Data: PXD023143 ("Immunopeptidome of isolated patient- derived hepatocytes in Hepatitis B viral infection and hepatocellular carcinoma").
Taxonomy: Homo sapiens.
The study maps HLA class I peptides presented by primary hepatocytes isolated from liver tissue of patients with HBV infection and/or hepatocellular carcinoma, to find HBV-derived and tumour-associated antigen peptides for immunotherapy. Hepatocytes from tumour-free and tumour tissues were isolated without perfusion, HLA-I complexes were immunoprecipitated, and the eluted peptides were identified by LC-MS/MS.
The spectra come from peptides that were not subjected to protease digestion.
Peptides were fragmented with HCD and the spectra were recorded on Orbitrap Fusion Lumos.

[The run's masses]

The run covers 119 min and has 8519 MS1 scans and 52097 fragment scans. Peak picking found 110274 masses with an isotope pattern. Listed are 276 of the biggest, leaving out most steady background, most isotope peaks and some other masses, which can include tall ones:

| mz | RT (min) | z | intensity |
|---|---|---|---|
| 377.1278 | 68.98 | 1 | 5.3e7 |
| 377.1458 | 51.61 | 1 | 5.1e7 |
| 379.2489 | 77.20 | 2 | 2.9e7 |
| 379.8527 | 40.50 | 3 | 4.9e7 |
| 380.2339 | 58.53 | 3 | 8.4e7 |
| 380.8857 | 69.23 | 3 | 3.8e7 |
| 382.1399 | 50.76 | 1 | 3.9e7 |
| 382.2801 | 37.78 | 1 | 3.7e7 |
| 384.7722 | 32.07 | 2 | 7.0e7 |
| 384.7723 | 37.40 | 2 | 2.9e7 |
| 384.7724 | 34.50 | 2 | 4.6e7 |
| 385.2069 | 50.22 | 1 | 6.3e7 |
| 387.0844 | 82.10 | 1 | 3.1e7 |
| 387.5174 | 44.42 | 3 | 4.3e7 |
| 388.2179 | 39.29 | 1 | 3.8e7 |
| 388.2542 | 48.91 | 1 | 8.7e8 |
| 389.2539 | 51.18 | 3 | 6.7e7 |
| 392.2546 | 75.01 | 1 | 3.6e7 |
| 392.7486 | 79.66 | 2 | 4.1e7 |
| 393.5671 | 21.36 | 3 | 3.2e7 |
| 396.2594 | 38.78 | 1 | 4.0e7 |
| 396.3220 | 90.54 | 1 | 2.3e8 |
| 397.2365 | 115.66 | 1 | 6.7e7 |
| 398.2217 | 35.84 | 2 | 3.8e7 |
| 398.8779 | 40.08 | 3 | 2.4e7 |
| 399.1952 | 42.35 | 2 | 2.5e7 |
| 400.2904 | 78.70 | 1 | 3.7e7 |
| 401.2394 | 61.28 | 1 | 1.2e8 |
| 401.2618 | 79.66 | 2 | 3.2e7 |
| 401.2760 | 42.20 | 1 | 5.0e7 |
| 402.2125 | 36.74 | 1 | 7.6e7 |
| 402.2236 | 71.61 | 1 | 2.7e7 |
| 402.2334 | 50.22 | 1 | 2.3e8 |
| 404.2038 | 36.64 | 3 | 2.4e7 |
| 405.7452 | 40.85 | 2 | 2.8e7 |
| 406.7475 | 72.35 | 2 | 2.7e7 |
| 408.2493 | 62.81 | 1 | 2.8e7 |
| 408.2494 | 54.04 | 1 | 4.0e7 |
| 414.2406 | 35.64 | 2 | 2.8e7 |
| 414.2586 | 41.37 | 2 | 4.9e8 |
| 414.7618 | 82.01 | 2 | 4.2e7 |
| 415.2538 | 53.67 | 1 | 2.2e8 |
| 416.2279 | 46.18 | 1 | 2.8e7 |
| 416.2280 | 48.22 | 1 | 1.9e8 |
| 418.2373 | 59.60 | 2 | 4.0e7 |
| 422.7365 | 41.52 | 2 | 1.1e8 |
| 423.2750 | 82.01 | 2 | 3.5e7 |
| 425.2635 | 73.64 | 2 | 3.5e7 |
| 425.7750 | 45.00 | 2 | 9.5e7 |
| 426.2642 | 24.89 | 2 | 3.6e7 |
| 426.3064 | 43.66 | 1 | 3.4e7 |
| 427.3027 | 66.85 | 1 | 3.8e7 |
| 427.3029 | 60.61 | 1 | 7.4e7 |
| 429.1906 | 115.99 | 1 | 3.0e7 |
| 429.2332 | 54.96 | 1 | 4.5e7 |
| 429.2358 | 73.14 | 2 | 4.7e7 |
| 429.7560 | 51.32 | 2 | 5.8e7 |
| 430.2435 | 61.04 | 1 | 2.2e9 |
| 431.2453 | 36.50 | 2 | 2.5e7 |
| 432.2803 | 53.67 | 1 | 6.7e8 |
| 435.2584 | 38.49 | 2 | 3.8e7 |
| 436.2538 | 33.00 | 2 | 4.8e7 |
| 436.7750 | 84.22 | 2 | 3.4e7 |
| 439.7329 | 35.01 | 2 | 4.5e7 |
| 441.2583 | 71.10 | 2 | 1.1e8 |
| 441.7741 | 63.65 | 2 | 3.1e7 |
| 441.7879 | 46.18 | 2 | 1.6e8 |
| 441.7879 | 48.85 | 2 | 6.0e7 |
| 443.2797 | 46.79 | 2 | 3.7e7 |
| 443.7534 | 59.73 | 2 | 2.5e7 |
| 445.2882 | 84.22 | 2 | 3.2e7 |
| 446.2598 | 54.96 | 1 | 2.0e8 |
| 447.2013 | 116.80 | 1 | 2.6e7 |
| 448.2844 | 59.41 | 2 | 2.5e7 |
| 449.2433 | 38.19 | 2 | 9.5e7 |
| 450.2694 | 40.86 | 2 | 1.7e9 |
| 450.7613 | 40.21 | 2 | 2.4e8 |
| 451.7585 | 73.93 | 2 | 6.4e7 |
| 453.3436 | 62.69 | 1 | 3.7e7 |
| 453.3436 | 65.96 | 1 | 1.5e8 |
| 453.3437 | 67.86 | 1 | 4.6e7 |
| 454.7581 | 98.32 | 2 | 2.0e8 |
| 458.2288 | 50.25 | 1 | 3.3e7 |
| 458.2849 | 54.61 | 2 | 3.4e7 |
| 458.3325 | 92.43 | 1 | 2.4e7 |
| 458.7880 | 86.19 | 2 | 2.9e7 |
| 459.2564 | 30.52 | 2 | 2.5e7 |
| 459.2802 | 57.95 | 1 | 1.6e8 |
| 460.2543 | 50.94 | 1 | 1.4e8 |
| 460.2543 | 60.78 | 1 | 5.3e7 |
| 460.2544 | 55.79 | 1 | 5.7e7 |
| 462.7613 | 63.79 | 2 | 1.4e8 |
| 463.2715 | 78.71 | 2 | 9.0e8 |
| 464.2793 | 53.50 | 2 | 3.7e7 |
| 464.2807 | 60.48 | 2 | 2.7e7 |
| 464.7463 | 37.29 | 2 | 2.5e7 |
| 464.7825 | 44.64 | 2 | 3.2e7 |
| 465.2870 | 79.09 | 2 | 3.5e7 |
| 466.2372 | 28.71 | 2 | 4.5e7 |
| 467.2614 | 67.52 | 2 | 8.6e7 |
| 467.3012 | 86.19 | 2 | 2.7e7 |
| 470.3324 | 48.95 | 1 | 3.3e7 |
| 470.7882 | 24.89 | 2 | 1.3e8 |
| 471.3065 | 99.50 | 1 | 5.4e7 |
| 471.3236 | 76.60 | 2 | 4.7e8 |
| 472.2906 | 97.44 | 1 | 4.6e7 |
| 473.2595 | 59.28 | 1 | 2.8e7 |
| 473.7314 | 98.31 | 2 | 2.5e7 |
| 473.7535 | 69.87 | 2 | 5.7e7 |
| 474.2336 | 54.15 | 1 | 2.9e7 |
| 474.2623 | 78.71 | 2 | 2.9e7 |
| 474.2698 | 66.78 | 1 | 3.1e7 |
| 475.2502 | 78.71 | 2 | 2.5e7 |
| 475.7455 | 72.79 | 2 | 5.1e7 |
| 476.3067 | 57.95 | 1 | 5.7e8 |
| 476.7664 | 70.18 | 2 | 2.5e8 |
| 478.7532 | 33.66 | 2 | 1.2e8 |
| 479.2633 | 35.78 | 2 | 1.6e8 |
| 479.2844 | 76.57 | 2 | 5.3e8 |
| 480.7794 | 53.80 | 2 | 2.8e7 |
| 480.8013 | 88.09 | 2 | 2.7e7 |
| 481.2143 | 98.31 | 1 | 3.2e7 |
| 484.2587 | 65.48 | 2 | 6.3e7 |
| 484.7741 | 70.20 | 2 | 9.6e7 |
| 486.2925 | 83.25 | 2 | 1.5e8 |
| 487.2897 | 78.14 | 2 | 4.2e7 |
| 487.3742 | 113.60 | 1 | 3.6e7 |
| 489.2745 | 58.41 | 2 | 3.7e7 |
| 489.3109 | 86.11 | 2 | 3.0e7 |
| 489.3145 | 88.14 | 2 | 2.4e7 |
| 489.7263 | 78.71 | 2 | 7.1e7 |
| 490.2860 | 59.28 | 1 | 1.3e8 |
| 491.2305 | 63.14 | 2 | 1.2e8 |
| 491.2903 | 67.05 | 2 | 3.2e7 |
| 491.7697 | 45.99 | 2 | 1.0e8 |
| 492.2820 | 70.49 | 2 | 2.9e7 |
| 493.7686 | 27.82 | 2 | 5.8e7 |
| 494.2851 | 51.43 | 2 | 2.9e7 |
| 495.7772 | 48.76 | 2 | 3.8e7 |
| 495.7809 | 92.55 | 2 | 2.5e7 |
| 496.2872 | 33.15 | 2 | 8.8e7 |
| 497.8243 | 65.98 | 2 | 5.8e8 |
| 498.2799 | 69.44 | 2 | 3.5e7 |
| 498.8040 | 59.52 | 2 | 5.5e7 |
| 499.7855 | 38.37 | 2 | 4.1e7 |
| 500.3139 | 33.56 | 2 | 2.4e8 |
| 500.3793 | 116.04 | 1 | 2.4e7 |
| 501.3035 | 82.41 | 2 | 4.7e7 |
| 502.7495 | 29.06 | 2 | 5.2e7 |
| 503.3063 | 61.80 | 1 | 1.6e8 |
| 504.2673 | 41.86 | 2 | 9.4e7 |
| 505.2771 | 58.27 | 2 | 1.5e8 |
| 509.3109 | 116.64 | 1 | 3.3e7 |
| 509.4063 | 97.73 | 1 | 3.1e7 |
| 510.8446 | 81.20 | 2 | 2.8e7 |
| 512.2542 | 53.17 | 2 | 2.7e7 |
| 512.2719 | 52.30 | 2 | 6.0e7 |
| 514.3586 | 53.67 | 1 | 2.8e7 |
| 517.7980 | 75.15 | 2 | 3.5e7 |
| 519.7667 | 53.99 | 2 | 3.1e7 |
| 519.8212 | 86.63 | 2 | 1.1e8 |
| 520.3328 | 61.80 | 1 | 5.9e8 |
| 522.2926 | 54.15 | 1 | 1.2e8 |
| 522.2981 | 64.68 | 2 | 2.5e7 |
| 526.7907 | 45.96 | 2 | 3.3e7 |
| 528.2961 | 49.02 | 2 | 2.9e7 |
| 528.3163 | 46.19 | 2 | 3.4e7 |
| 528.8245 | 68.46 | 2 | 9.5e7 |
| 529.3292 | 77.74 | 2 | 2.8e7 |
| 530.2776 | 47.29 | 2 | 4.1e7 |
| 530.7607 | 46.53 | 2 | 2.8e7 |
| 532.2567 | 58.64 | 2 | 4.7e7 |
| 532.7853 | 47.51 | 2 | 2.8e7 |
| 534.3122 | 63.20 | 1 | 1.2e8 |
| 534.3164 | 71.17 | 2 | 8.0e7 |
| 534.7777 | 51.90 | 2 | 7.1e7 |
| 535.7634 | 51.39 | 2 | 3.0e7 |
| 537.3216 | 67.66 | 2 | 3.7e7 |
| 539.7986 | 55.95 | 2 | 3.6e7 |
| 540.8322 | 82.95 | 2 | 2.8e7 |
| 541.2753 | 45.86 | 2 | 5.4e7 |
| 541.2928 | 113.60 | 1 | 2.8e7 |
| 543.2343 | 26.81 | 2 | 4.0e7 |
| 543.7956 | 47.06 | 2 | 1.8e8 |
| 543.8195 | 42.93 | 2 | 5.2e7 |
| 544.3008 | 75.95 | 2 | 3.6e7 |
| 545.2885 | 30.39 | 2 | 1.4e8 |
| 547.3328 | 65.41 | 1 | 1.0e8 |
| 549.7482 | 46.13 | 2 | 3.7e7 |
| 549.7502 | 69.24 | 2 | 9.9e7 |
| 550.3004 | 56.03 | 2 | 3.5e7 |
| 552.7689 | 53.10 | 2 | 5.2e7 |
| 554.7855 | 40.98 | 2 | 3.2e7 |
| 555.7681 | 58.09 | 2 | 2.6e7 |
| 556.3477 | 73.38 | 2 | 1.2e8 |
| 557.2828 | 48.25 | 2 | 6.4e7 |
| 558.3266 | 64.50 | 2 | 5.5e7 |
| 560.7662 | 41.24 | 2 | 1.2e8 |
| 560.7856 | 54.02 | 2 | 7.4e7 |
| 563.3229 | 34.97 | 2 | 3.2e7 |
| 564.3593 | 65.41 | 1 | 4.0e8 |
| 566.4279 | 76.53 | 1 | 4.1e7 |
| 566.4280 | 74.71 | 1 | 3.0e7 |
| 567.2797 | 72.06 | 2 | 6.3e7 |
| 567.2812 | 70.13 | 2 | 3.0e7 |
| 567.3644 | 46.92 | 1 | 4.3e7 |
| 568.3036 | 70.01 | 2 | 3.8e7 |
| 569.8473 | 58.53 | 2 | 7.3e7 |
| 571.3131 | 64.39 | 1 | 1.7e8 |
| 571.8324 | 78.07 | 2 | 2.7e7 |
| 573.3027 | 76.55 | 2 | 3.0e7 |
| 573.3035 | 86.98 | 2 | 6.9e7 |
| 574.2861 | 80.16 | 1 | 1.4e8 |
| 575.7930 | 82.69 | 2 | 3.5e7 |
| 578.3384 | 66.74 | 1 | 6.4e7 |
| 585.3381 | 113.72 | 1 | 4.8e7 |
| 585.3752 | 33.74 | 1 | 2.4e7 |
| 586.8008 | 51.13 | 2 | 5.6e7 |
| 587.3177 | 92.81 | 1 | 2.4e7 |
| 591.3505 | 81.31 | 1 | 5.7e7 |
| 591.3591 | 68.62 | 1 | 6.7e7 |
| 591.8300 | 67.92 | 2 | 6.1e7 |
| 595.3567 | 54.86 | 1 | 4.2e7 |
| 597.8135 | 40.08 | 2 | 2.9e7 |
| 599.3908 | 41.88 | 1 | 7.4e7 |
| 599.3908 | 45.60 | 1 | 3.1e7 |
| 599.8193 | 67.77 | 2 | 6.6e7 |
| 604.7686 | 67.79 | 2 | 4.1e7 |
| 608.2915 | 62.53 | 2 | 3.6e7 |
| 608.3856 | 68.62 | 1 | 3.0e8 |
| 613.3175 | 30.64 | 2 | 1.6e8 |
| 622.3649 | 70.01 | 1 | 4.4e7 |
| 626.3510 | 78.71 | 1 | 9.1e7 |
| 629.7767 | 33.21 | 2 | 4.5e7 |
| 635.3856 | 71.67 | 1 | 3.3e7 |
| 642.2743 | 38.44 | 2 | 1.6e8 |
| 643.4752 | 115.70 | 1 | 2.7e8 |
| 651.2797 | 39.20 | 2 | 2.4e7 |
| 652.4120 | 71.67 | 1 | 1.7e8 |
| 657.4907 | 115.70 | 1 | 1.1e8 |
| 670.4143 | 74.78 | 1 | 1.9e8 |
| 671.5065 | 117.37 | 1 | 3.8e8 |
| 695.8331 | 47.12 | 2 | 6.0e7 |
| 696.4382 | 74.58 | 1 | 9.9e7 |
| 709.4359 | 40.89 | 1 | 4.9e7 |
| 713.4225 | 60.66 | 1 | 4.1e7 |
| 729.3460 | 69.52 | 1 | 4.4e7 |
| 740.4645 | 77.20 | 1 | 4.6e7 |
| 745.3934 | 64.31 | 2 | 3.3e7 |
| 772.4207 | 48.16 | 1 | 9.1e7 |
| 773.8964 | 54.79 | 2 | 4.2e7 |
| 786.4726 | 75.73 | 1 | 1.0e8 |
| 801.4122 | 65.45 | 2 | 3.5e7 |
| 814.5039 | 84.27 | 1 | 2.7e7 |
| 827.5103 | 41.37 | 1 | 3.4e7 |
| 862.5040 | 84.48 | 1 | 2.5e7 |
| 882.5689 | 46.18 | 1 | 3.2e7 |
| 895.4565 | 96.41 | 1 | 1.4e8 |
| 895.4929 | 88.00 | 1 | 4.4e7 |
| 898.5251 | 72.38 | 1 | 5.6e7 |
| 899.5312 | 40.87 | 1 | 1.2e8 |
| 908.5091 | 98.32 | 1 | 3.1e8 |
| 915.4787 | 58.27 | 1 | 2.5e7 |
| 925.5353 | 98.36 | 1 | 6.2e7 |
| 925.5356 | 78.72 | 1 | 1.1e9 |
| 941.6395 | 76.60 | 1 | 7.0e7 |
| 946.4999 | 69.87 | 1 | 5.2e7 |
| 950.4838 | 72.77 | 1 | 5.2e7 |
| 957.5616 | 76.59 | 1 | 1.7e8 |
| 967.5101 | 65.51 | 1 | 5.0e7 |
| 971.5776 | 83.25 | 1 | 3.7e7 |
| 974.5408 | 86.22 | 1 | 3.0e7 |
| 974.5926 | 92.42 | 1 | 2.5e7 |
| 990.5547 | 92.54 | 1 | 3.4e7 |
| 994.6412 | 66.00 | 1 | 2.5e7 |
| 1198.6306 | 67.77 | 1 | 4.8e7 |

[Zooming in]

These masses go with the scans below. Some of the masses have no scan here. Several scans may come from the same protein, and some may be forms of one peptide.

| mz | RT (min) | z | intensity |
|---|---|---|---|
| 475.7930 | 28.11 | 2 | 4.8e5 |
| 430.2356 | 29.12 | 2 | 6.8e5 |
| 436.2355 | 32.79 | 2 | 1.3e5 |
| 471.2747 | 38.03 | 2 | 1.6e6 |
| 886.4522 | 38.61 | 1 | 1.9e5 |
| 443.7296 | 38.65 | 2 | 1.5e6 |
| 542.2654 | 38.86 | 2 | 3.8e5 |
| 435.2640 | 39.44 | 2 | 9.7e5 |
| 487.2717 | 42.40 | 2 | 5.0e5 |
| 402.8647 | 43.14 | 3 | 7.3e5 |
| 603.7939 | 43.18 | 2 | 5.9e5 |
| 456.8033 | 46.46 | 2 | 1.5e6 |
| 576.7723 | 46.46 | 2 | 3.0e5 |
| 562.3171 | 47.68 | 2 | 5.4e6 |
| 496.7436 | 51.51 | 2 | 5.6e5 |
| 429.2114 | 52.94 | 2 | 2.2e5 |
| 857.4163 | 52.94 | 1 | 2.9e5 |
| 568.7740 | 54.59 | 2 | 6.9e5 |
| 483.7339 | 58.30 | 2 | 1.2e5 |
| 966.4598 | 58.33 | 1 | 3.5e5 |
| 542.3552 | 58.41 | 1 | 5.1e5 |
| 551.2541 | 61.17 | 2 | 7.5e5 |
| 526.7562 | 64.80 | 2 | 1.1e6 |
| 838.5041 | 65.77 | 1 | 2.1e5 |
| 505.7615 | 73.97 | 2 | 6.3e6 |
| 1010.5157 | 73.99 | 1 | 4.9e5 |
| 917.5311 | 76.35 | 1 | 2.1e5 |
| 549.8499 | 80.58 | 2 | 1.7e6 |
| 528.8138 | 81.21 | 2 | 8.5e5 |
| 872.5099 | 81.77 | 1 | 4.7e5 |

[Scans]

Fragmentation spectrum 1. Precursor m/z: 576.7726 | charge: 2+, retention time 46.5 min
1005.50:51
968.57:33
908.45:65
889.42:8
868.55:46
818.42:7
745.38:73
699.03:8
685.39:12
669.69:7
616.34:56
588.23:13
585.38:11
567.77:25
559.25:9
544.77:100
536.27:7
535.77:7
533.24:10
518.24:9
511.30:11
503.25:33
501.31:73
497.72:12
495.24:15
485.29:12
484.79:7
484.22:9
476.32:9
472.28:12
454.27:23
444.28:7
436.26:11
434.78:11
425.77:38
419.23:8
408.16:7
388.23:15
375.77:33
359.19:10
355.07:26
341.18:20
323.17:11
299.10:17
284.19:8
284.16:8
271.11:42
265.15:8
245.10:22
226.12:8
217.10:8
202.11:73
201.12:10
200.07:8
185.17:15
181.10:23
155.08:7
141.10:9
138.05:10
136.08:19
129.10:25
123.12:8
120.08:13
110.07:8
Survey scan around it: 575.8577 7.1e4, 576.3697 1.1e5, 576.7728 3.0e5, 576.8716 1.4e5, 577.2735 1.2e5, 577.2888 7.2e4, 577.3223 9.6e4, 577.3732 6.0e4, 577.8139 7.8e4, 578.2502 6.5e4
Peak labels: 388.23 is y3 +RNV, 501.31 is y4 +I, 616.34 is y5 +D, 745.38 is y6 +E, 908.45 is y7 +Y, 1005.50 is y8 +P, 503.25 is y8++, 245.10 is b2 +M(ox)P, 408.16 is b3 +Y, 518.24 is b8++, 181.10 is b2-CH4SO, 588.23 is b5-CH4SO, 217.10 is a2, 544.77 is precursor-CH4SO++, 567.77 is precursor-H2O++, 136.08 is Imm-Y
Leading candidate: M(ox)PYEDIRNV
Assignment confidence: 0.99
Source protein: Protein diaphanous homolog 2 (DIAPH2, O60879)

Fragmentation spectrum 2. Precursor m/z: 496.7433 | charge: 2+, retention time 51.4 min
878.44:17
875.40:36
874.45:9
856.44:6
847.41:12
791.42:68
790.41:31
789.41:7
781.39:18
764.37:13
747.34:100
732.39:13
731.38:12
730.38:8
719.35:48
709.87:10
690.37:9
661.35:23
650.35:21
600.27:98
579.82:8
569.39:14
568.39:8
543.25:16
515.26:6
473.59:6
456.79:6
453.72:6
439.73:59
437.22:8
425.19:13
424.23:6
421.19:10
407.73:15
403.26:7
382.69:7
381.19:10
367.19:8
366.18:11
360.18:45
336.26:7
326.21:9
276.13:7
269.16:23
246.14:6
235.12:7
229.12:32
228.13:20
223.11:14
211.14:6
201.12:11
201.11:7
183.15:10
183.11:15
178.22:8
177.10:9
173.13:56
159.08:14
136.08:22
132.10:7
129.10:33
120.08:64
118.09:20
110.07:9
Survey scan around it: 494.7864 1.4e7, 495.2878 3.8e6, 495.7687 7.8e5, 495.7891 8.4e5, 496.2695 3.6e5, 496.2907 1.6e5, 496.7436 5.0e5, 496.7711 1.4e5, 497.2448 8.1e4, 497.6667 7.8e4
Peak labels: 118.09 is y1 +V, 246.14 is y2 +Q, 543.25 is b5, 600.27 is b6 +G, 747.34 is b7 +F, 875.40 is b8 +Q, 228.13 is y2-H2O, 229.12 is y2-NH3, 159.08 is a2, 515.26 is a5, 719.35 is a7, 847.41 is a8, 276.13 is int(AGF), 120.08 is Imm-F
Leading candidate: DAREAGFQV
Assignment confidence: 0.99
Source protein: Fc receptor-like A (FCRLA, Q7L513)

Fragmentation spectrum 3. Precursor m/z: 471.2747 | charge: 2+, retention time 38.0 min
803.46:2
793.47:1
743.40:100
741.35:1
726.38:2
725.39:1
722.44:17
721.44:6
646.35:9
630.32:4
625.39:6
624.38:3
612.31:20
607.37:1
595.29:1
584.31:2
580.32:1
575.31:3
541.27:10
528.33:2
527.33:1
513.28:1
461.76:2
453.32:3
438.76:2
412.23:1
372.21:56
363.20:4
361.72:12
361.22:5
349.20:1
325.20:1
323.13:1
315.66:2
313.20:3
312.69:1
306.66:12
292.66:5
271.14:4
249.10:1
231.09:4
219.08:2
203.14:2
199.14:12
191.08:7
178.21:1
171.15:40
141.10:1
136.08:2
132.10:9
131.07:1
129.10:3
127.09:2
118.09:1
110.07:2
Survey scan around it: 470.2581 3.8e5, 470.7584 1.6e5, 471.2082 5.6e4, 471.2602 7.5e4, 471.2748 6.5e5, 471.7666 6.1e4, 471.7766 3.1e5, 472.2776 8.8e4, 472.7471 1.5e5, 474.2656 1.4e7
Peak labels: 132.10 is y1 +L, 203.14 is y2 +A, 575.31 is y5 +RSE, 646.35 is y6 +A, 743.40 is y7 +P, 372.21 is y7++, 199.14 is b2 +VV, 725.39 is y7-H2O, 726.38 is y7-NH3, 363.20 is y7-H2O++, 171.15 is a2, 325.20 is int(PAR), 412.23 is int(PARS), 541.27 is int(PARSE), 612.31 is int(PARSEA)
Leading candidate: VVPARSEAL
Assignment confidence: 0.99
Source protein: Death-inducer obliterator 1 (DIDO1, Q9BTC0)

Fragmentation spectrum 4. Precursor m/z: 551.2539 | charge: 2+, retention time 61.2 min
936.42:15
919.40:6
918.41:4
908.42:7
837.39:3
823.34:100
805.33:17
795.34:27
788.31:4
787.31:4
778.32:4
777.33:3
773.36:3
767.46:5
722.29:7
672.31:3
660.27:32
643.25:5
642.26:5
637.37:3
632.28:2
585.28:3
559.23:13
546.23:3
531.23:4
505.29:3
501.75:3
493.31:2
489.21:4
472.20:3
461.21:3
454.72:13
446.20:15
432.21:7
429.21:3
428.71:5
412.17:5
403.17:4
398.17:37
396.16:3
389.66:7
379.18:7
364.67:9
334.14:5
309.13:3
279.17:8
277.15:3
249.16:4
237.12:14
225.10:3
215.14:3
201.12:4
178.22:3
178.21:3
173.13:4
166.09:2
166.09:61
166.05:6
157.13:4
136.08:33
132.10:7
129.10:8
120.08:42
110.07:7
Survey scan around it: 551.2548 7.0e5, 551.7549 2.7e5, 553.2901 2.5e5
Peak labels: 166.09 is y1 +F, 279.17 is y2 +L, 837.39 is y7, 489.21 is b4, 546.23 is b5 +G, 660.27 is b6 +N, 823.34 is b7 +Y, 412.17 is b7++, 936.42 is b8 +L, 334.14 is b3-H2O, 642.26 is b6-H2O, 643.25 is b6-NH3, 805.33 is b7-H2O, 403.17 is b7-H2O++, 918.41 is b8-H2O, 919.40 is b8-NH3, 237.12 is a2, 461.21 is a4, 632.28 is a6, 795.34 is a7, 908.42 is a8, 225.10 is int(SH), 249.16 is int(YL-CO), 277.15 is int(YL), 309.13 is int(HGN), 396.16 is int(SHGN), 472.20 is int(HGNY), 110.07 is Imm-H, 120.08 is Imm-F, 136.08 is Imm-Y
Leading candidate: TYSHGNYLF
Assignment confidence: 0.99
Source protein: Vesicle-associated membrane protein 7 (VAMP7, P51809)

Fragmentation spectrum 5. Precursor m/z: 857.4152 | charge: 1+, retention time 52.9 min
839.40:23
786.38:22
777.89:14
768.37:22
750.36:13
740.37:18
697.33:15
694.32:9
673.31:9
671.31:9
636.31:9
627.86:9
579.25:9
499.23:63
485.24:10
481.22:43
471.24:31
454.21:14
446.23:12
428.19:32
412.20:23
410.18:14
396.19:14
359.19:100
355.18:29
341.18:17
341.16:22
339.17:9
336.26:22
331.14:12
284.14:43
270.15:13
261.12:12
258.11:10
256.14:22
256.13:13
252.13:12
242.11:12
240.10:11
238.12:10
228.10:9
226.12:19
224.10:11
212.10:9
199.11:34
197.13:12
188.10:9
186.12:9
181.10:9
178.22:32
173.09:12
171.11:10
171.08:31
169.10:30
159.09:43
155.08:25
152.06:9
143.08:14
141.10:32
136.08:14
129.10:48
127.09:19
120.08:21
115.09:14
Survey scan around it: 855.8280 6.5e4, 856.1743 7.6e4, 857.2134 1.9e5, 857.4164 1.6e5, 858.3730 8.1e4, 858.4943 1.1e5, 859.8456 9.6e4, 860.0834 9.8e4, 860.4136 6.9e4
Peak labels: 359.19 is y4, 446.23 is y5 +S, 786.38 is y8 +PWG, 169.10 is b2 +AP, 355.18 is b3 +W, 412.20 is b4 +G, 499.23 is b5 +S, 697.33 is b7 +PT, 768.37 is b8 +A, 143.08 is y2-H2O, 341.18 is y4-H2O, 485.24 is y6-H2O, 671.31 is y7-H2O, 481.22 is b5-H2O, 750.36 is b8-H2O, 141.10 is a2, 471.24 is a5, 740.37 is a8, 839.40 is precursor-H2O, 224.10 is int(GSP-H2O), 242.11 is int(GSP), 252.13 is int(PTA-H2O), 270.15 is int(PTA), 331.14 is int(WGS), 341.16 is int(PWG), 428.19 is int(PWGS), 159.09 is Imm-W
Leading candidate: APWGSPTAA
Assignment confidence: 0.99
Source protein: Alpha-(1,3)-fucosyltransferase 4 (FUT4, P22083)

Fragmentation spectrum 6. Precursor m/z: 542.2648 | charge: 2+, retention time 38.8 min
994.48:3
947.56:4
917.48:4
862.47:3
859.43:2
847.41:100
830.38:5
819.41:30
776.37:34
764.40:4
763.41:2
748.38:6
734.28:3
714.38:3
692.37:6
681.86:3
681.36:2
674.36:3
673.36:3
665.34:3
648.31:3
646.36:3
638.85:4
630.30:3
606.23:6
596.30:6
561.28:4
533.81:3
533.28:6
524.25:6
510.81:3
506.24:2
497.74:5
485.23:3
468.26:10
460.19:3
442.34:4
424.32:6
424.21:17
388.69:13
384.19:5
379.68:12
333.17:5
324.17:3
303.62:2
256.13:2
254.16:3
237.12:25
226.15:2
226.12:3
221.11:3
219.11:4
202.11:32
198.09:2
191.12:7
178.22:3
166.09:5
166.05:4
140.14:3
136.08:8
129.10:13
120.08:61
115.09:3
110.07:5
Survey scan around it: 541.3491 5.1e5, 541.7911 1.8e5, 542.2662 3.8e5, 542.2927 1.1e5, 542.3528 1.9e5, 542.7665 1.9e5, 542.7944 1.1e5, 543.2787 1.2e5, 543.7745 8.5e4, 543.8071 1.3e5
Peak labels: 237.12 is y2 +FA, 254.16 is b2 +RP, 561.28 is b5 +YGS, 648.31 is b6 +S, 776.37 is b7 +Q, 388.69 is b7++, 847.41 is b8 +A, 424.21 is b8++, 994.48 is b9 +F, 497.74 is b9++, 219.11 is y2-H2O, 630.30 is b6-H2O, 379.68 is b7-H2O++, 748.38 is a7, 819.41 is a8, 120.08 is Imm-F, 136.08 is Imm-Y
Leading candidate: RPYGSSQAFA
Assignment confidence: 0.99
Source protein: Ubiquitin carboxyl-terminal hydrolase 47 (USP47, Q96K76)

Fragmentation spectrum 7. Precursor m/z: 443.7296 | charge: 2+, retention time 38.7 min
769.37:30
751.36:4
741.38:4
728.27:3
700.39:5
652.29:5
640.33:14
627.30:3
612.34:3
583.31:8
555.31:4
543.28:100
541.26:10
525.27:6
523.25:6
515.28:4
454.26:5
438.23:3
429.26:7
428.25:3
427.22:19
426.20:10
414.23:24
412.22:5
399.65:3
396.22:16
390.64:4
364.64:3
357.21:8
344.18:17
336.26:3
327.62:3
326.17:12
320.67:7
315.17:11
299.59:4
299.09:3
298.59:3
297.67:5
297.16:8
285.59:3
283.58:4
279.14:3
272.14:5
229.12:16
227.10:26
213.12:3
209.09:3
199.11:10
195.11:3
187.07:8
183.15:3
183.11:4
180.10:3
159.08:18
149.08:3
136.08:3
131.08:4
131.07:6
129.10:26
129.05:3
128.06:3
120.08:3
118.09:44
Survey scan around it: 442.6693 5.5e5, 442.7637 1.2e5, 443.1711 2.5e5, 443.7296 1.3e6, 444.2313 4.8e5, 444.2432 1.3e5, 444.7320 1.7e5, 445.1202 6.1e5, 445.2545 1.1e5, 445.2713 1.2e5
Peak labels: 118.09 is y1 +V, 344.18 is y3 +PE, 700.39 is y6 +KVE, 187.07 is b2 +DA, 315.17 is b3 +K, 414.23 is b4 +V, 543.28 is b5 +E, 272.14 is b5++, 640.33 is b6 +P, 320.67 is b6++, 769.37 is b7 +E, 229.12 is y2-H2O, 326.17 is y3-H2O, 297.16 is b3-H2O, 396.22 is b4-H2O, 199.11 is b4-NH3++, 525.27 is b5-H2O, 751.36 is b7-H2O, 159.08 is a2, 515.28 is a5, 612.34 is a6, 741.38 is a7, 209.09 is int(EP-H2O), 227.10 is int(EP), 357.21 is int(KVE), 428.25 is int(AKVE), 454.26 is int(KVEP)
Leading candidate: DAKVEPEV
Assignment confidence: 0.85
Runners-up: anything else, 0.15
Source protein: TRPM8 channel-associated factor 1 (TCAF1, Q9Y4C2)

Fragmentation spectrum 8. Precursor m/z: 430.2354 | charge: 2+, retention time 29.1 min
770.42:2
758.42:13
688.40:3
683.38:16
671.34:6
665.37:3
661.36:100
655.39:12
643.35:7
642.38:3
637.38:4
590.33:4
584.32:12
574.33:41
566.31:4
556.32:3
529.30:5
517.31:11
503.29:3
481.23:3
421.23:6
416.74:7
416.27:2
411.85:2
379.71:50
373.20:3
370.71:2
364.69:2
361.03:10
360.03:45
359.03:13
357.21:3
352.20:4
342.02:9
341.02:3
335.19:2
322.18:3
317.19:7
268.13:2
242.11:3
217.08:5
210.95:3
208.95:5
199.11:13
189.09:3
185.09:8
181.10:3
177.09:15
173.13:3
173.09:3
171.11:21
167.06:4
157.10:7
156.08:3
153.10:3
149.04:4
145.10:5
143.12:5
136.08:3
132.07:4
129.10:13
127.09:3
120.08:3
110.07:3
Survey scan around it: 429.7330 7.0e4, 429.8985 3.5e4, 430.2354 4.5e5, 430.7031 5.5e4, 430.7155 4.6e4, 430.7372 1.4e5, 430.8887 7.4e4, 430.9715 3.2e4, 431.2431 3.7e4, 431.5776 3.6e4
Peak labels: 317.19 is y3 +ARA, 517.31 is y5 +SL, 574.33 is y6 +G, 661.36 is y7 +S, 758.42 is y8 +P, 379.71 is y8++, 199.11 is b2 +TP, 770.42 is b8, 556.32 is y6-H2O, 643.35 is y7-H2O, 322.18 is y7-H2O++, 370.71 is y8-H2O++, 181.10 is b2-H2O, 268.13 is b3-H2O, 171.11 is a2, 421.23 is precursor-H2O++, 157.10 is int(PS-CO), 185.09 is int(PS), 242.11 is int(PSG)
Leading candidate: TPSGSLARA
Assignment confidence: 0.98
Source protein: Coronin-1B (CORO1B, Q9BR76)

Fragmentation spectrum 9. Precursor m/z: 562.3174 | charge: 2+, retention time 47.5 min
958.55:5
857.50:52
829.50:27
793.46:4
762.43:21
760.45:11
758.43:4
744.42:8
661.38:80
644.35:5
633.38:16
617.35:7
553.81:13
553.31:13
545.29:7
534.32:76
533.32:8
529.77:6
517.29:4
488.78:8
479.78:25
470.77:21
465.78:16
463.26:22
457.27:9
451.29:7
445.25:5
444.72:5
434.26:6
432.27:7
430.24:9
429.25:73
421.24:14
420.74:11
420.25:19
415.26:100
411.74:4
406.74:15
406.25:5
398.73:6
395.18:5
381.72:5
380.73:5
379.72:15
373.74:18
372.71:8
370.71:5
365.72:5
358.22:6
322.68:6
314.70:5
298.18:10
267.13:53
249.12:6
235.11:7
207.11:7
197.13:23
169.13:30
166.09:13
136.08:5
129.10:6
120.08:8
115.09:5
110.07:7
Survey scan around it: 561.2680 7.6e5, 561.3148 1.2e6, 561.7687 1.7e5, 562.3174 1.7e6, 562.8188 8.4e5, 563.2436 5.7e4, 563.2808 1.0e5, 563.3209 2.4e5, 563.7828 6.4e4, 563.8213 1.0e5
Peak labels: 166.09 is y1 +F, 267.13 is y2 +T, 463.26 is y4 +PV, 432.27 is b3 +RFK, 533.32 is b4 +T, 661.38 is b5 +Q, 758.43 is b6 +P, 379.72 is b6++, 857.50 is b7 +V, 429.25 is b7++, 958.55 is b8 +T, 479.78 is b8++, 249.12 is y2-H2O, 445.25 is y4-H2O, 644.35 is b5-NH3, 322.68 is b5-NH3++, 370.71 is b6-H2O++, 420.25 is b7-H2O++, 420.74 is b7-NH3++, 470.77 is b8-H2O++, 633.38 is a5, 829.50 is a7, 553.31 is precursor-H2O++, 169.13 is int(PV-CO), 197.13 is int(PV), 298.18 is int(PVT), 120.08 is Imm-F, 553.81 is precursor-H2O++ 13C
Leading candidate: RFKTQPVTF
Assignment confidence: 0.99
Source protein: Uncharacterized protein C11orf96 (C11orf96, Q7Z7L8)

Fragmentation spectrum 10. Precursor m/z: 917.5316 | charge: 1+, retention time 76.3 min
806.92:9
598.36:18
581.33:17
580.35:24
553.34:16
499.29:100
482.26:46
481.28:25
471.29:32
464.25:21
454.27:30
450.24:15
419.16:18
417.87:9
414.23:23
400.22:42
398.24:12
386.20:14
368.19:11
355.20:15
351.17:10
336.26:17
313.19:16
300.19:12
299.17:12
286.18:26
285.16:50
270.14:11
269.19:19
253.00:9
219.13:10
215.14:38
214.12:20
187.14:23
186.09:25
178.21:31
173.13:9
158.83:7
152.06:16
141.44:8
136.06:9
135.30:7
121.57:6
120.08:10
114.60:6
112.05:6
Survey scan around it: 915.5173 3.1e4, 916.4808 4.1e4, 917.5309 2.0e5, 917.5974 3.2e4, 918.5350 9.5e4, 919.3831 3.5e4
Peak labels: 219.13 is y2 +SL, 215.14 is b2 +TL, 286.18 is b3 +A, 400.22 is b4 +N, 499.29 is b5 +V, 598.36 is b6 +V, 481.28 is b5-H2O, 482.26 is b5-NH3, 580.35 is b6-H2O, 581.33 is b6-NH3, 187.14 is a2, 471.29 is a5, 186.09 is int(AN), 214.12 is int(NV), 285.16 is int(ANV), 299.17 is int(LAN), 300.19 is int(VVT), 313.19 is int(NVV), 398.24 is int(LANV), 414.23 is int(NVVT)
Leading candidate: TLANVVTSL
Assignment confidence: 0.99
Source protein: Nuclear receptor subfamily 2 group C member 2 (NR2C2, P49116) (or a close relative)

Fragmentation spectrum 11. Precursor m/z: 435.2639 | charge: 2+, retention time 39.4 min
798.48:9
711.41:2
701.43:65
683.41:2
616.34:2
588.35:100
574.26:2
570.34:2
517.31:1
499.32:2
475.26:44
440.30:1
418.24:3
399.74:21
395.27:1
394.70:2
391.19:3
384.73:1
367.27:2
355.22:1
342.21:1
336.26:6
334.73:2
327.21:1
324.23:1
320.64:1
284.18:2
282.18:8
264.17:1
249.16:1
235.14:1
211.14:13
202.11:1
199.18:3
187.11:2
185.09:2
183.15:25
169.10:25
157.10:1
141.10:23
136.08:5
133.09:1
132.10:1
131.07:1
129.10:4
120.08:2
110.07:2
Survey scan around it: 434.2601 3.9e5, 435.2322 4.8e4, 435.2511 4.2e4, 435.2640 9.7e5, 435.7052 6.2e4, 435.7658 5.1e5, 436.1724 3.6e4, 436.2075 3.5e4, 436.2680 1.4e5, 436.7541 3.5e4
Peak labels: 418.24 is y4, 475.26 is y5 +G, 588.35 is y6 +I, 701.43 is y7 +I, 798.48 is y8 +P, 399.74 is y8++, 169.10 is b2 +AP, 282.18 is b3 +I, 395.27 is b4 +I, 355.22 is b7++ +GRT, 570.34 is y6-H2O, 683.41 is y7-H2O, 264.17 is b3-H2O, 141.10 is a2, 367.27 is a4, 183.15 is int(PI-CO), 211.14 is int(PI), 324.23 is int(PII), 327.21 is int(IGR), 440.30 is int(IIGR)
Leading candidate: APIIGRTAA
Assignment confidence: 0.99
Source protein: Cell division cycle 5-like protein (CDC5L, Q99459)

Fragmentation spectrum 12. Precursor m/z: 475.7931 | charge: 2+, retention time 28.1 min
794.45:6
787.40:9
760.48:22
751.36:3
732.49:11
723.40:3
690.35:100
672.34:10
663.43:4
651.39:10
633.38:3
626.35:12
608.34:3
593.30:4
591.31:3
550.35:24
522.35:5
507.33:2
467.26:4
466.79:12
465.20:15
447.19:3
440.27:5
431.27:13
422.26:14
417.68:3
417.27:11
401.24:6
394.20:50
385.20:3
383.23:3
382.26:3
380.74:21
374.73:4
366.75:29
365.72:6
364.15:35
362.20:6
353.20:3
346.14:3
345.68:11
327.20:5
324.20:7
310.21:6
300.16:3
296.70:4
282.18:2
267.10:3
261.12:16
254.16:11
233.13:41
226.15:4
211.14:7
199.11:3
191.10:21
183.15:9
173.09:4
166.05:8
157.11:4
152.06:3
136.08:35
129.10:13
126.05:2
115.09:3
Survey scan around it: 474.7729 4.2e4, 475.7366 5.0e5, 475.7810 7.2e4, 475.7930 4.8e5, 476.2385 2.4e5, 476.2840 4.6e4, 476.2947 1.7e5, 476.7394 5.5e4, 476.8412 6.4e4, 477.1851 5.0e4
Peak labels: 191.10 is y2 +TA, 401.24 is y4 +PL, 254.16 is b2 +RP, 382.26 is b3 +K, 550.35 is b5 +PA, 324.20 is b6++ +P, 760.48 is b7 +L, 380.74 is b7++, 431.27 is b8++ +T, 173.09 is y2-H2O, 383.23 is y4-H2O, 422.26 is b8-H2O++, 522.35 is a5, 732.49 is a7, 466.79 is precursor-H2O++, 282.18 is int(APL)
Leading candidate: RPKPAPLTA
Assignment confidence: 0.99
Source protein: Dipeptidyl peptidase 1 (CTSC, P53634)

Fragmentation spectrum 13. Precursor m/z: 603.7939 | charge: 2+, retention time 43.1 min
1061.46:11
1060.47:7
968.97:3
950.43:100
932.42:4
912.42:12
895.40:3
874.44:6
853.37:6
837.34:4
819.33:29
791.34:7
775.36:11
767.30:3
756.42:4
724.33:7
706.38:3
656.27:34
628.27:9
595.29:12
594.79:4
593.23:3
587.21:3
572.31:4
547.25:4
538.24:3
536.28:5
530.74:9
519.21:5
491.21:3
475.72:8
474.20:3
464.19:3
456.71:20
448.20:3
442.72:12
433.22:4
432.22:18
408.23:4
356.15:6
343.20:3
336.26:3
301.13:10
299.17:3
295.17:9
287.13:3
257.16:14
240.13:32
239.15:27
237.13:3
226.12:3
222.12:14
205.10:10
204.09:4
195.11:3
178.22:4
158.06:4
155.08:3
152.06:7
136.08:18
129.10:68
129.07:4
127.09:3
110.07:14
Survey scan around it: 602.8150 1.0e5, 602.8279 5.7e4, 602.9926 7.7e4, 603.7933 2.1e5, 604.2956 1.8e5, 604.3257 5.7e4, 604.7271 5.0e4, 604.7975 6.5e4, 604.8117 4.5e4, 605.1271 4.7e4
Peak labels: 295.17 is y2 +YL, 432.22 is y3 +H, 595.29 is y4 +Y, 724.33 is y5 +E, 853.37 is y6 +E, 950.43 is y7 +P, 475.72 is y7++, 257.16 is b2 +KQ, 775.36 is b6, 912.42 is b7 +H, 456.71 is b7++, 538.24 is b8++ +Y, 932.42 is y7-H2O, 1060.47 is y8-H2O, 1061.46 is y8-NH3, 530.74 is y8-H2O++, 239.15 is b2-H2O, 240.13 is b2-NH3, 895.40 is b7-NH3, 448.20 is b7-NH3++, 594.79 is precursor-H2O++, 226.12 is int(QP), 301.13 is int(YH), 356.15 is int(PEE), 464.19 is int(YHY), 519.21 is int(PEEY), 593.23 is int(EYHY), 656.27 is int(PEEYH), 819.33 is int(PEEYHY), 110.07 is Imm-H, 136.08 is Imm-Y
Leading candidate: KQPEEYHYL
Assignment confidence: 0.99
Source protein: Unconventional myosin-IXa (MYO9A, B2RTY4)

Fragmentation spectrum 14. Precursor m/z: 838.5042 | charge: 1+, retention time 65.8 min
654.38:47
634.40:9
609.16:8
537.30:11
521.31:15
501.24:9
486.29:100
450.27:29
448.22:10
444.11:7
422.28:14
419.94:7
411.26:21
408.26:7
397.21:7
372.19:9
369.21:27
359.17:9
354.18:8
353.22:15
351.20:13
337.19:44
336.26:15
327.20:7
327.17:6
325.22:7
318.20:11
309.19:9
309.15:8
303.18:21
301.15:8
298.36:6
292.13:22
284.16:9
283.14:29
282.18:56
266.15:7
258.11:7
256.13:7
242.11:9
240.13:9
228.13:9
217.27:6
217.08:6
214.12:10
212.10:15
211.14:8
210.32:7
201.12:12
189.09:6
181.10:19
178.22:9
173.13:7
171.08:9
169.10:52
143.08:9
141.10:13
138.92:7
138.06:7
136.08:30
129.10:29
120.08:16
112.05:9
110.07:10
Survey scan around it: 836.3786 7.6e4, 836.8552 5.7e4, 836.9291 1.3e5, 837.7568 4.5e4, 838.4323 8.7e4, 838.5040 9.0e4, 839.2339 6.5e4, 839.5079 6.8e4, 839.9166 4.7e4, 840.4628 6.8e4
Peak labels: 318.20 is y3 +LSV, 486.29 is y5 +PA, 654.38 is y7 +PA, 282.18 is b3 +IAP, 353.22 is b4 +A, 450.27 is b5 +P, 521.31 is b6 +A, 634.40 is b7 +L, 325.22 is a4, 422.28 is a5, 240.13 is int(APA), 266.15 is int(PAP), 337.19 is int(APAP), 369.21 is int(PALS), 537.30 is int(PAPALS)
Leading candidate: IAPAPALSV
Assignment confidence: 0.99
Source protein: Kinesin-like protein KIF13B (KIF13B, Q9NQT8)

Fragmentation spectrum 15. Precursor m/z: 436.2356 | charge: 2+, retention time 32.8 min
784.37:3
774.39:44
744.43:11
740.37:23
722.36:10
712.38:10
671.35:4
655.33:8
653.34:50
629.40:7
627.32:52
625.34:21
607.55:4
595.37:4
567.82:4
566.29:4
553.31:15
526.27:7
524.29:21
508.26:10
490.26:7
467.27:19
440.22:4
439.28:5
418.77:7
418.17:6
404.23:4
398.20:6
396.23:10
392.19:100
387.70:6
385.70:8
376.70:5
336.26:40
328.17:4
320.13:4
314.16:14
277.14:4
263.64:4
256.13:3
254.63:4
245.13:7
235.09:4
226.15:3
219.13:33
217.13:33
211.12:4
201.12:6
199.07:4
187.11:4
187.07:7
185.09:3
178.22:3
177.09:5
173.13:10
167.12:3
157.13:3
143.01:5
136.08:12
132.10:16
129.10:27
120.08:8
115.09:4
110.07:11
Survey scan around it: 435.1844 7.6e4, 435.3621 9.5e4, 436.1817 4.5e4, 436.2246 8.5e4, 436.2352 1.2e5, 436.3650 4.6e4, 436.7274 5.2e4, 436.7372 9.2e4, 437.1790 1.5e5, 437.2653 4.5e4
Peak labels: 132.10 is y1 +L, 219.13 is y2 +S, 396.23 is b4, 467.27 is b5 +A, 524.29 is b6 +G, 653.34 is b7 +E, 740.37 is b8 +S, 201.12 is y2-H2O, 211.12 is b2-NH3, 722.36 is b8-H2O, 439.28 is a5, 625.34 is a7, 712.38 is a8
Leading candidate: RAPAAGESL
Assignment confidence: 0.99
Source protein: TBC1 domain family member 10A (TBC1D10A, Q9BXI6)

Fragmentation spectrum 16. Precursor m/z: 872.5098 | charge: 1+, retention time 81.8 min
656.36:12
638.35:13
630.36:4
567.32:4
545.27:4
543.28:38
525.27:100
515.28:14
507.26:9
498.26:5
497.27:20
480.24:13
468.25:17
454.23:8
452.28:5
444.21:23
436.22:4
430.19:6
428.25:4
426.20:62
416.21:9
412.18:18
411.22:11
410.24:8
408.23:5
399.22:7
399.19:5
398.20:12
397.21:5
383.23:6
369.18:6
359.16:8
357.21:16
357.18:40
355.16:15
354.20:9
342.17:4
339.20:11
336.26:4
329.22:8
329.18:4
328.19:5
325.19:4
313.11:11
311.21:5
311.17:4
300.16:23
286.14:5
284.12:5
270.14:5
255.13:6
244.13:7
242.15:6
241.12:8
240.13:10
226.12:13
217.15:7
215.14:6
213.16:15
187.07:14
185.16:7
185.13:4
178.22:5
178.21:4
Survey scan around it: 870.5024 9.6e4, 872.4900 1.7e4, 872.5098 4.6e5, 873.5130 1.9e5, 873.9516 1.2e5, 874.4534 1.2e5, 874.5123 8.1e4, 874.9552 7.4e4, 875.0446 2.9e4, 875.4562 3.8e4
Peak labels: 217.15 is y2 +VV, 187.07 is b2 +DA, 300.16 is b3 +L, 357.18 is b4 +G, 444.21 is b5 +S, 543.28 is b6 +V, 656.36 is b7 +I, 426.20 is b5-H2O, 525.27 is b6-H2O, 638.35 is b7-H2O, 329.18 is a4, 416.21 is a5, 515.28 is a6, 185.13 is int(AL), 185.16 is int(VI-CO), 213.16 is int(VI), 226.12 is int(GSV-H2O), 242.15 is int(ALG), 244.13 is int(GSV), 357.21 is int(LGSV)
Leading candidate: DALGSVIVV
Assignment confidence: 0.99
Source protein: Proton-coupled zinc antiporter SLC30A1 (SLC30A1, Q9Y6M5)

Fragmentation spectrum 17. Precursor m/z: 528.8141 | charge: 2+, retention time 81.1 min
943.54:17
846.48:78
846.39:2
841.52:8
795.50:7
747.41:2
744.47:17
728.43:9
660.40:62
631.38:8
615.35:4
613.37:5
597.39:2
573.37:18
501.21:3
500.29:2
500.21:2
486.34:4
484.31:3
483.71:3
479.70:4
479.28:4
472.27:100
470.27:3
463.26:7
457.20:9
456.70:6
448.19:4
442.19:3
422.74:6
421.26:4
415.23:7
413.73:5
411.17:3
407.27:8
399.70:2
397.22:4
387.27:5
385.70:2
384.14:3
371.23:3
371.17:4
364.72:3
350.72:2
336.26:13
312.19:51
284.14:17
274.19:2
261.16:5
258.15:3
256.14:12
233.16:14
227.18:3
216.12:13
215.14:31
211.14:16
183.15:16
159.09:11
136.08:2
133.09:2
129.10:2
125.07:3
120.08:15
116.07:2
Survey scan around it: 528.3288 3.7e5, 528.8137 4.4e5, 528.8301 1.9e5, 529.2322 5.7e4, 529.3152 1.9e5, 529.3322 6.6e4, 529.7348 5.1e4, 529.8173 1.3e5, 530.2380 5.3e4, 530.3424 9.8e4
Peak labels: 274.19 is y2 +RV, 387.27 is y3 +L, 486.34 is y4 +V, 573.37 is y5 +S, 660.40 is y6 +S, 846.48 is y7 +W, 943.54 is y8 +P, 472.27 is y8++, 211.14 is b2 +LP, 397.22 is b3 +W, 470.27 is b8++, 415.23 is y7-NH3++, 463.26 is y8-H2O++, 183.15 is a2, 256.14 is int(PW-CO), 284.14 is int(PW), 371.17 is int(PWS), 159.09 is Imm-W
Leading candidate: LPWSSVLRV
Assignment confidence: 0.99
Source protein: TBC1 domain family member 10A (TBC1D10A, Q9BXI6)
Likely also present: FLEKLLPPV (2+), giving 215.14 is y2, 261.16 is b2, 312.19 is y3, 631.38 is b5, 744.47 is b6, 795.50 is y7, 841.52 is b7

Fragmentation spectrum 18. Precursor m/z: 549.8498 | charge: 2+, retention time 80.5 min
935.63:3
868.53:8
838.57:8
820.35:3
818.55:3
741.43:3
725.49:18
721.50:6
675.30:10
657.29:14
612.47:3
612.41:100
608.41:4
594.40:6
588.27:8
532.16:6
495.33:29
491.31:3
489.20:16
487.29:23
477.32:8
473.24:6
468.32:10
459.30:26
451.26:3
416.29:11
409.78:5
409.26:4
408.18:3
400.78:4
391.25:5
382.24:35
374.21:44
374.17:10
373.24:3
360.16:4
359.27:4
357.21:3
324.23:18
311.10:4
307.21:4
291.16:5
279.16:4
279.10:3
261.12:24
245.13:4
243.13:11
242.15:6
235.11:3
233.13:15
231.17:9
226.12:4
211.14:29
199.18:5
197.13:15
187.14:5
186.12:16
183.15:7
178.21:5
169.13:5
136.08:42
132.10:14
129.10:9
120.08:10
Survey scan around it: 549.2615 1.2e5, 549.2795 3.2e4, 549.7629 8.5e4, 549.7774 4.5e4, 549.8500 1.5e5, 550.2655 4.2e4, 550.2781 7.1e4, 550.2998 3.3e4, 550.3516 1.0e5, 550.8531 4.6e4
Peak labels: 231.17 is y2 +LV, 359.27 is y3 +K, 416.29 is y4 +G, 612.41 is y6 +PV, 725.49 is y7 +I, 838.57 is y8 +L, 935.63 is y9 +P, 468.32 is y9++, 261.12 is b2 +YP, 374.21 is b3 +L, 487.29 is b4 +I, 868.53 is b8, 491.31 is b9++ +L, 233.13 is a2, 459.30 is a4, 169.13 is int(PV-CO), 183.15 is int(PL-CO), 186.12 is int(GK), 197.13 is int(PV), 211.14 is int(PL), 324.23 is int(PLI), 382.24 is int(PVGK), 495.33 is int(PVGKL), 136.08 is Imm-Y
Leading candidate: YPLIPVGKLV
Assignment confidence: 0.99
Source protein: Catalase (CAT, P04040)

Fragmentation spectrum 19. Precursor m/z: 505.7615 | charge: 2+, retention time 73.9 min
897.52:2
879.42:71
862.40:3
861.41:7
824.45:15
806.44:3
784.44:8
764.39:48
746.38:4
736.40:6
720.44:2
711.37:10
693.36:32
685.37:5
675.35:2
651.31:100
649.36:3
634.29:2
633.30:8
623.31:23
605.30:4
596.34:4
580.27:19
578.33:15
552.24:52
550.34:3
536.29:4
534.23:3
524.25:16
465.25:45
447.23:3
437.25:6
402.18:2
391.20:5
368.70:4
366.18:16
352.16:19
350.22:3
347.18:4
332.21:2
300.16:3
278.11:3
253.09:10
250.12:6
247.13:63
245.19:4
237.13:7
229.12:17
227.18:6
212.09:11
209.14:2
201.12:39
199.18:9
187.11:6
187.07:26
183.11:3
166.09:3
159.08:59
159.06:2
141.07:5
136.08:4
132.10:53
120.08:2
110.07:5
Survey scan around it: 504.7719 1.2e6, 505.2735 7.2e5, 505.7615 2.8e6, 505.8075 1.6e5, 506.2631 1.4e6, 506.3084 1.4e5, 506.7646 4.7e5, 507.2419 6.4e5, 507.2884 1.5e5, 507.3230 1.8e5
Peak labels: 132.10 is y1 +I, 247.13 is y2 +D, 596.34 is y5 +HVI, 711.37 is y6 +D, 824.45 is y7 +L, 187.07 is b2 +DA, 300.16 is b3 +L, 552.24 is b5 +DH, 651.31 is b6 +V, 764.39 is b7 +I, 879.42 is b8 +D, 229.12 is y2-H2O, 578.33 is y5-H2O, 693.36 is y6-H2O, 347.18 is y6-H2O++, 806.44 is y7-H2O, 534.23 is b5-H2O, 633.30 is b6-H2O, 746.38 is b7-H2O, 861.41 is b8-H2O, 159.08 is a2, 524.25 is a5, 623.31 is a6, 736.40 is a7, 209.14 is int(HV-CO), 237.13 is int(HV), 253.09 is int(DH), 350.22 is int(HVI), 352.16 is int(DHV), 366.18 is int(LDH), 465.25 is int(LDHV), 110.07 is Imm-H
Leading candidate: DALDHVIDI
Assignment confidence: 0.99
Source protein: F-box/WD repeat-containing protein 5 (FBXW5, Q969U6)
Likely also present: ILVGLLHM(ox)V (2+), giving 227.18 is b2, 402.18 is y3, 685.37 is y6, 784.44 is y7, 897.52 is y8

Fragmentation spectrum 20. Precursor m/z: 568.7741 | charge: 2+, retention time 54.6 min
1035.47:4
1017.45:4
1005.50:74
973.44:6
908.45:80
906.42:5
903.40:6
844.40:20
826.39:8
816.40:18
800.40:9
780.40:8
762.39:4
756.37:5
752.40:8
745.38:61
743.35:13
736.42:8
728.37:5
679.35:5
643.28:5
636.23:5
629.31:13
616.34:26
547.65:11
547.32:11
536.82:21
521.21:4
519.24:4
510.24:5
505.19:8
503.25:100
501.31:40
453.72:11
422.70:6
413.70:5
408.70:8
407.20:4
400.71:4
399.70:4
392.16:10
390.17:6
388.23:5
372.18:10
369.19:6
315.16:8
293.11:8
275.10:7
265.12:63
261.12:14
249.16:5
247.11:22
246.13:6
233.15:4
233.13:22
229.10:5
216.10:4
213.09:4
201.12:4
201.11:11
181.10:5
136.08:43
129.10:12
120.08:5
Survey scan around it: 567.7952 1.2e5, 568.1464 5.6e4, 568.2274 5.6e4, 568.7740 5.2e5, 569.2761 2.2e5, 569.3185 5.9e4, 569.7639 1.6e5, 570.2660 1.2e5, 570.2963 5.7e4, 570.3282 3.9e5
Compared with scan 1, the neutral mass is about 16.00 Da lighter. Recurring here: that scan's y3, y4, y5, y6, y7, y8 and y8++. Shifted by that mass, divided by the ion's charge: scan 1's b2 to 229.10, b3 to 392.16, b8++ to 510.24.
Peak labels: 388.23 is y3 +RNV, 501.31 is y4 +I, 616.34 is y5 +D, 745.38 is y6 +E, 908.45 is y7 +Y, 1005.50 is y8 +P, 503.25 is y8++, 229.10 is b2 +MP, 392.16 is b3 +Y, 521.21 is b4 +E, 636.23 is b5 +D, 510.24 is b8++ +IRN, 201.11 is a2, 233.13 is int(PY-CO), 261.12 is int(PY), 265.12 is int(YE-CO), 275.10 is int(YE-H2O), 293.11 is int(YE), 390.17 is int(PYE), 505.19 is int(PYED), 136.08 is Imm-Y
Leading candidate: MPYEDIRNV
Assignment confidence: 0.99
Source protein: Protein diaphanous homolog 2 (DIAPH2, O60879)

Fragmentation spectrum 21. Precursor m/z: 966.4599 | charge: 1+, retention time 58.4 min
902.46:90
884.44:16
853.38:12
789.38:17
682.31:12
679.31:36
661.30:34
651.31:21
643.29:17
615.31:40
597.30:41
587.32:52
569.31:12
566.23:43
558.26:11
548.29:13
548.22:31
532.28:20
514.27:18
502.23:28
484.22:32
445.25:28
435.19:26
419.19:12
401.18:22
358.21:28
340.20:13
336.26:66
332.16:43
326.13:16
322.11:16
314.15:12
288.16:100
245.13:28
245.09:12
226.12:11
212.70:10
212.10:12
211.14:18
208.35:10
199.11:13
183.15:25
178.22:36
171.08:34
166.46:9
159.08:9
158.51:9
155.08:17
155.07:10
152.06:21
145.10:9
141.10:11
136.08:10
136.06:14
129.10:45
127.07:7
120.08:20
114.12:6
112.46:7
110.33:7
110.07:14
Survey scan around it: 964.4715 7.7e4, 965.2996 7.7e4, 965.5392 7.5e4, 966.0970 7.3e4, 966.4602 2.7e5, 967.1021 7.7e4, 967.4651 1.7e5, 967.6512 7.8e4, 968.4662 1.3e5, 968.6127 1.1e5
Peak labels: 288.16 is y3 +PTA, 435.19 is y4 +M(ox), 853.38 is y8, 211.14 is b2 +LP, 358.21 is b3 +F, 445.25 is b4 +S, 532.28 is b5 +S, 679.31 is b6 +M(ox), 789.38 is y8-CH4SO, 514.27 is b5-H2O, 615.31 is b6-CH4SO, 661.30 is b6-H2O, 183.15 is a2, 651.31 is a6, 902.46 is precursor-CH4SO, 314.15 is int(PFS-H2O), 322.11 is int(SSM(ox)), 332.16 is int(PFS), 419.19 is int(PFSS), 566.23 is int(PFSSM(ox)), 120.08 is Imm-F
Leading candidate: LPFSSM(ox)PTA
Assignment confidence: 0.99
Source protein: Myocyte-specific enhancer factor 2D (MEF2D, Q14814)

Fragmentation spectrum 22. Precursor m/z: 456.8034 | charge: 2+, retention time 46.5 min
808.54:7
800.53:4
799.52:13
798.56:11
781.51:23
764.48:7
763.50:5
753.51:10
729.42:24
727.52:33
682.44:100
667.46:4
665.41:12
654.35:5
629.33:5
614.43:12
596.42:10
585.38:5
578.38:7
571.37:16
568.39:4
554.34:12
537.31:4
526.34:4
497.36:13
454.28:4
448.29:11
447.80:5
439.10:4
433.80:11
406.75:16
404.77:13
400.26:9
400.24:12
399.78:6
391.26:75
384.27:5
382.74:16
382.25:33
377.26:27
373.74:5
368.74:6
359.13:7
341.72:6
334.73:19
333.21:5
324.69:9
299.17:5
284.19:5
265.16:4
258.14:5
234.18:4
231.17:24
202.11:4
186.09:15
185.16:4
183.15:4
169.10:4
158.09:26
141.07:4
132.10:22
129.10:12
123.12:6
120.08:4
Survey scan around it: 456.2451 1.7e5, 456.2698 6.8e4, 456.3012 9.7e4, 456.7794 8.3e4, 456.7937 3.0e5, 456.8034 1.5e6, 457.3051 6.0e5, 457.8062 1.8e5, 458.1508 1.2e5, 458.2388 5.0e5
Peak labels: 132.10 is y1 +I, 231.17 is y2 +V, 614.43 is y5 +RVK, 727.52 is y6 +L, 798.56 is y7 +A, 399.78 is y7++, 186.09 is b2 +NA, 299.17 is b3 +L, 554.34 is b5 +RV, 682.44 is b6 +K, 341.72 is b6++, 781.51 is b7 +V, 391.26 is b7++, 537.31 is b5-NH3, 665.41 is b6-NH3, 333.21 is b6-NH3++, 763.50 is b7-H2O, 764.48 is b7-NH3, 382.25 is b7-H2O++, 382.74 is b7-NH3++, 158.09 is a2, 526.34 is a5, 753.51 is a7, 447.80 is precursor-H2O++, 448.29 is precursor-NH3++, 384.27 is int(RVK), 497.36 is int(LRVK)
Leading candidate: NALRVKVI
Assignment confidence: 0.99
Source protein: 1-phosphatidylinositol 4,5-bisphosphate phosphodiesterase beta-3 (PLCB3, Q01970)

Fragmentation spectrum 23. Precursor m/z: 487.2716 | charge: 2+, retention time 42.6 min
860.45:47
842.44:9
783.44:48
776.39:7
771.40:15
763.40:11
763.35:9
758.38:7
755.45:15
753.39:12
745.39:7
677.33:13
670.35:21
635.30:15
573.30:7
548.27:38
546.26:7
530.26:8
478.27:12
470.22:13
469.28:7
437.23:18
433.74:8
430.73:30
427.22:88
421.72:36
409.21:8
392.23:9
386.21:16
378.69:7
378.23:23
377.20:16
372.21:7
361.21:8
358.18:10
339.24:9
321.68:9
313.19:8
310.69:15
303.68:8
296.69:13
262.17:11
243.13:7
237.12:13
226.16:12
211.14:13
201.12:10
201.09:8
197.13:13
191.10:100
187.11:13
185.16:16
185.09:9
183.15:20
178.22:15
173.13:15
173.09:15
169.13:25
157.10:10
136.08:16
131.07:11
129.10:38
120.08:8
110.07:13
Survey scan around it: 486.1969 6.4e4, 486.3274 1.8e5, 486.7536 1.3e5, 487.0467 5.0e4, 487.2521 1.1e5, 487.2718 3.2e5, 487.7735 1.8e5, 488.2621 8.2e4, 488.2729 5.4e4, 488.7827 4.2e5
Peak labels: 191.10 is y2 +TA, 548.27 is y5 +PPY, 635.30 is y6 +S, 763.40 is y7 +K, 860.45 is y8 +P, 430.73 is y8++, 211.14 is b2 +LP, 339.24 is b3 +K, 262.17 is b5++ +SP, 310.69 is b6++ +P, 783.44 is b7 +Y, 392.23 is b7++, 173.09 is y2-H2O, 530.26 is y5-H2O, 745.39 is y7-H2O, 842.44 is y8-H2O, 421.72 is y8-H2O++, 433.74 is b8-H2O++, 183.15 is a2, 755.45 is a7, 478.27 is precursor-H2O++, 157.10 is int(SP-CO), 185.09 is int(SP), 226.16 is int(PK), 313.19 is int(PKS), 358.18 is int(PPY), 670.35 is int(PKSPPY), 136.08 is Imm-Y
Leading candidate: LPKSPPYTA
Assignment confidence: 0.99
Source protein: Eukaryotic translation initiation factor 4B (EIF4B, P23588)

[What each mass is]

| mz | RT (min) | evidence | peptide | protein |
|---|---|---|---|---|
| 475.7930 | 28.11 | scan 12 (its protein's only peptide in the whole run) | RPKPAPLTA | CTSC (rests on one peptide) |
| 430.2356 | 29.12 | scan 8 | TPSGSLARA | CORO1B |
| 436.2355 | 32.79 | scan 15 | RAPAAGESL | TBC1D10A |
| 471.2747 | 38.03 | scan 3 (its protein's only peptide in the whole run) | VVPARSEAL | DIDO1 (rests on one peptide) |
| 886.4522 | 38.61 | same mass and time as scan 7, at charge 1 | DAKVEPEV | TCAF1 |
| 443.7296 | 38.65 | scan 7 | DAKVEPEV | TCAF1 |
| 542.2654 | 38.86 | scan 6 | RPYGSSQAFA | USP47 |
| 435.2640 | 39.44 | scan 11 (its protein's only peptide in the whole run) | APIIGRTAA | CDC5L (rests on one peptide) |
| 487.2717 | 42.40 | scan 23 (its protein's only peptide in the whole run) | LPKSPPYTA | EIF4B (rests on one peptide) |
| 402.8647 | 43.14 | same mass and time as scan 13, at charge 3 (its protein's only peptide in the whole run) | KQPEEYHYL | MYO9A (rests on one peptide) |
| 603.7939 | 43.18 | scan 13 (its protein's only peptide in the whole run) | KQPEEYHYL | MYO9A (rests on one peptide) |
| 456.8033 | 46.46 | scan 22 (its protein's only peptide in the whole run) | NALRVKVI | PLCB3 (rests on one peptide) |
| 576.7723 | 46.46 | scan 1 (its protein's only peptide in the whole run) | M(ox)PYEDIRNV | DIAPH2 (rests on one peptide) |
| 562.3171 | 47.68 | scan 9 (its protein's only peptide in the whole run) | RFKTQPVTF | C11orf96 (rests on one peptide) |
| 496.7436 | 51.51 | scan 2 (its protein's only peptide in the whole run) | DAREAGFQV | FCRLA (rests on one peptide) |
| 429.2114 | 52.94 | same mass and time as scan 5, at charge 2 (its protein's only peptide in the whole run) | APWGSPTAA | FUT4 (rests on one peptide) |
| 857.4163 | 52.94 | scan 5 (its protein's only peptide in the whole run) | APWGSPTAA | FUT4 (rests on one peptide) |
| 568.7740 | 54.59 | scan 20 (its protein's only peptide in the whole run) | MPYEDIRNV | DIAPH2 (rests on one peptide) |
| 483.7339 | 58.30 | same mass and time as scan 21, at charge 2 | LPFSSM(ox)PTA | MEF2D |
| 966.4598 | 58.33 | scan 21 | LPFSSM(ox)PTA | MEF2D |
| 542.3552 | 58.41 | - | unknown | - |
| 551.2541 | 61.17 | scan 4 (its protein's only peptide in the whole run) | TYSHGNYLF | VAMP7 (rests on one peptide) |
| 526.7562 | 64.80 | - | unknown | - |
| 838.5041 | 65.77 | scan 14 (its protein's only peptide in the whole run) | IAPAPALSV | KIF13B (rests on one peptide) |
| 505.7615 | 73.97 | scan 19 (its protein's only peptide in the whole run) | DALDHVIDI | FBXW5 (rests on one peptide) |
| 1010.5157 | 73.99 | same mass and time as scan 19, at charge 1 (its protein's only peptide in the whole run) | DALDHVIDI | FBXW5 (rests on one peptide) |
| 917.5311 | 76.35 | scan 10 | TLANVVTSL | NR2C2 (or a close relative) |
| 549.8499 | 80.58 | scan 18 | YPLIPVGKLV | CAT |
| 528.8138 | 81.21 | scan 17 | LPWSSVLRV | TBC1D10A |
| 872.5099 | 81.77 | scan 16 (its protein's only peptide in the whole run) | DALGSVIVV | SLC30A1 (rests on one peptide) |

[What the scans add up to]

- Scans 15 and 17: 2 peptides of TBC1 domain family member 10A (TBC1D10A, Q9BXI6). These scans cover residues 11-19 and 283-291 of its 508 residues.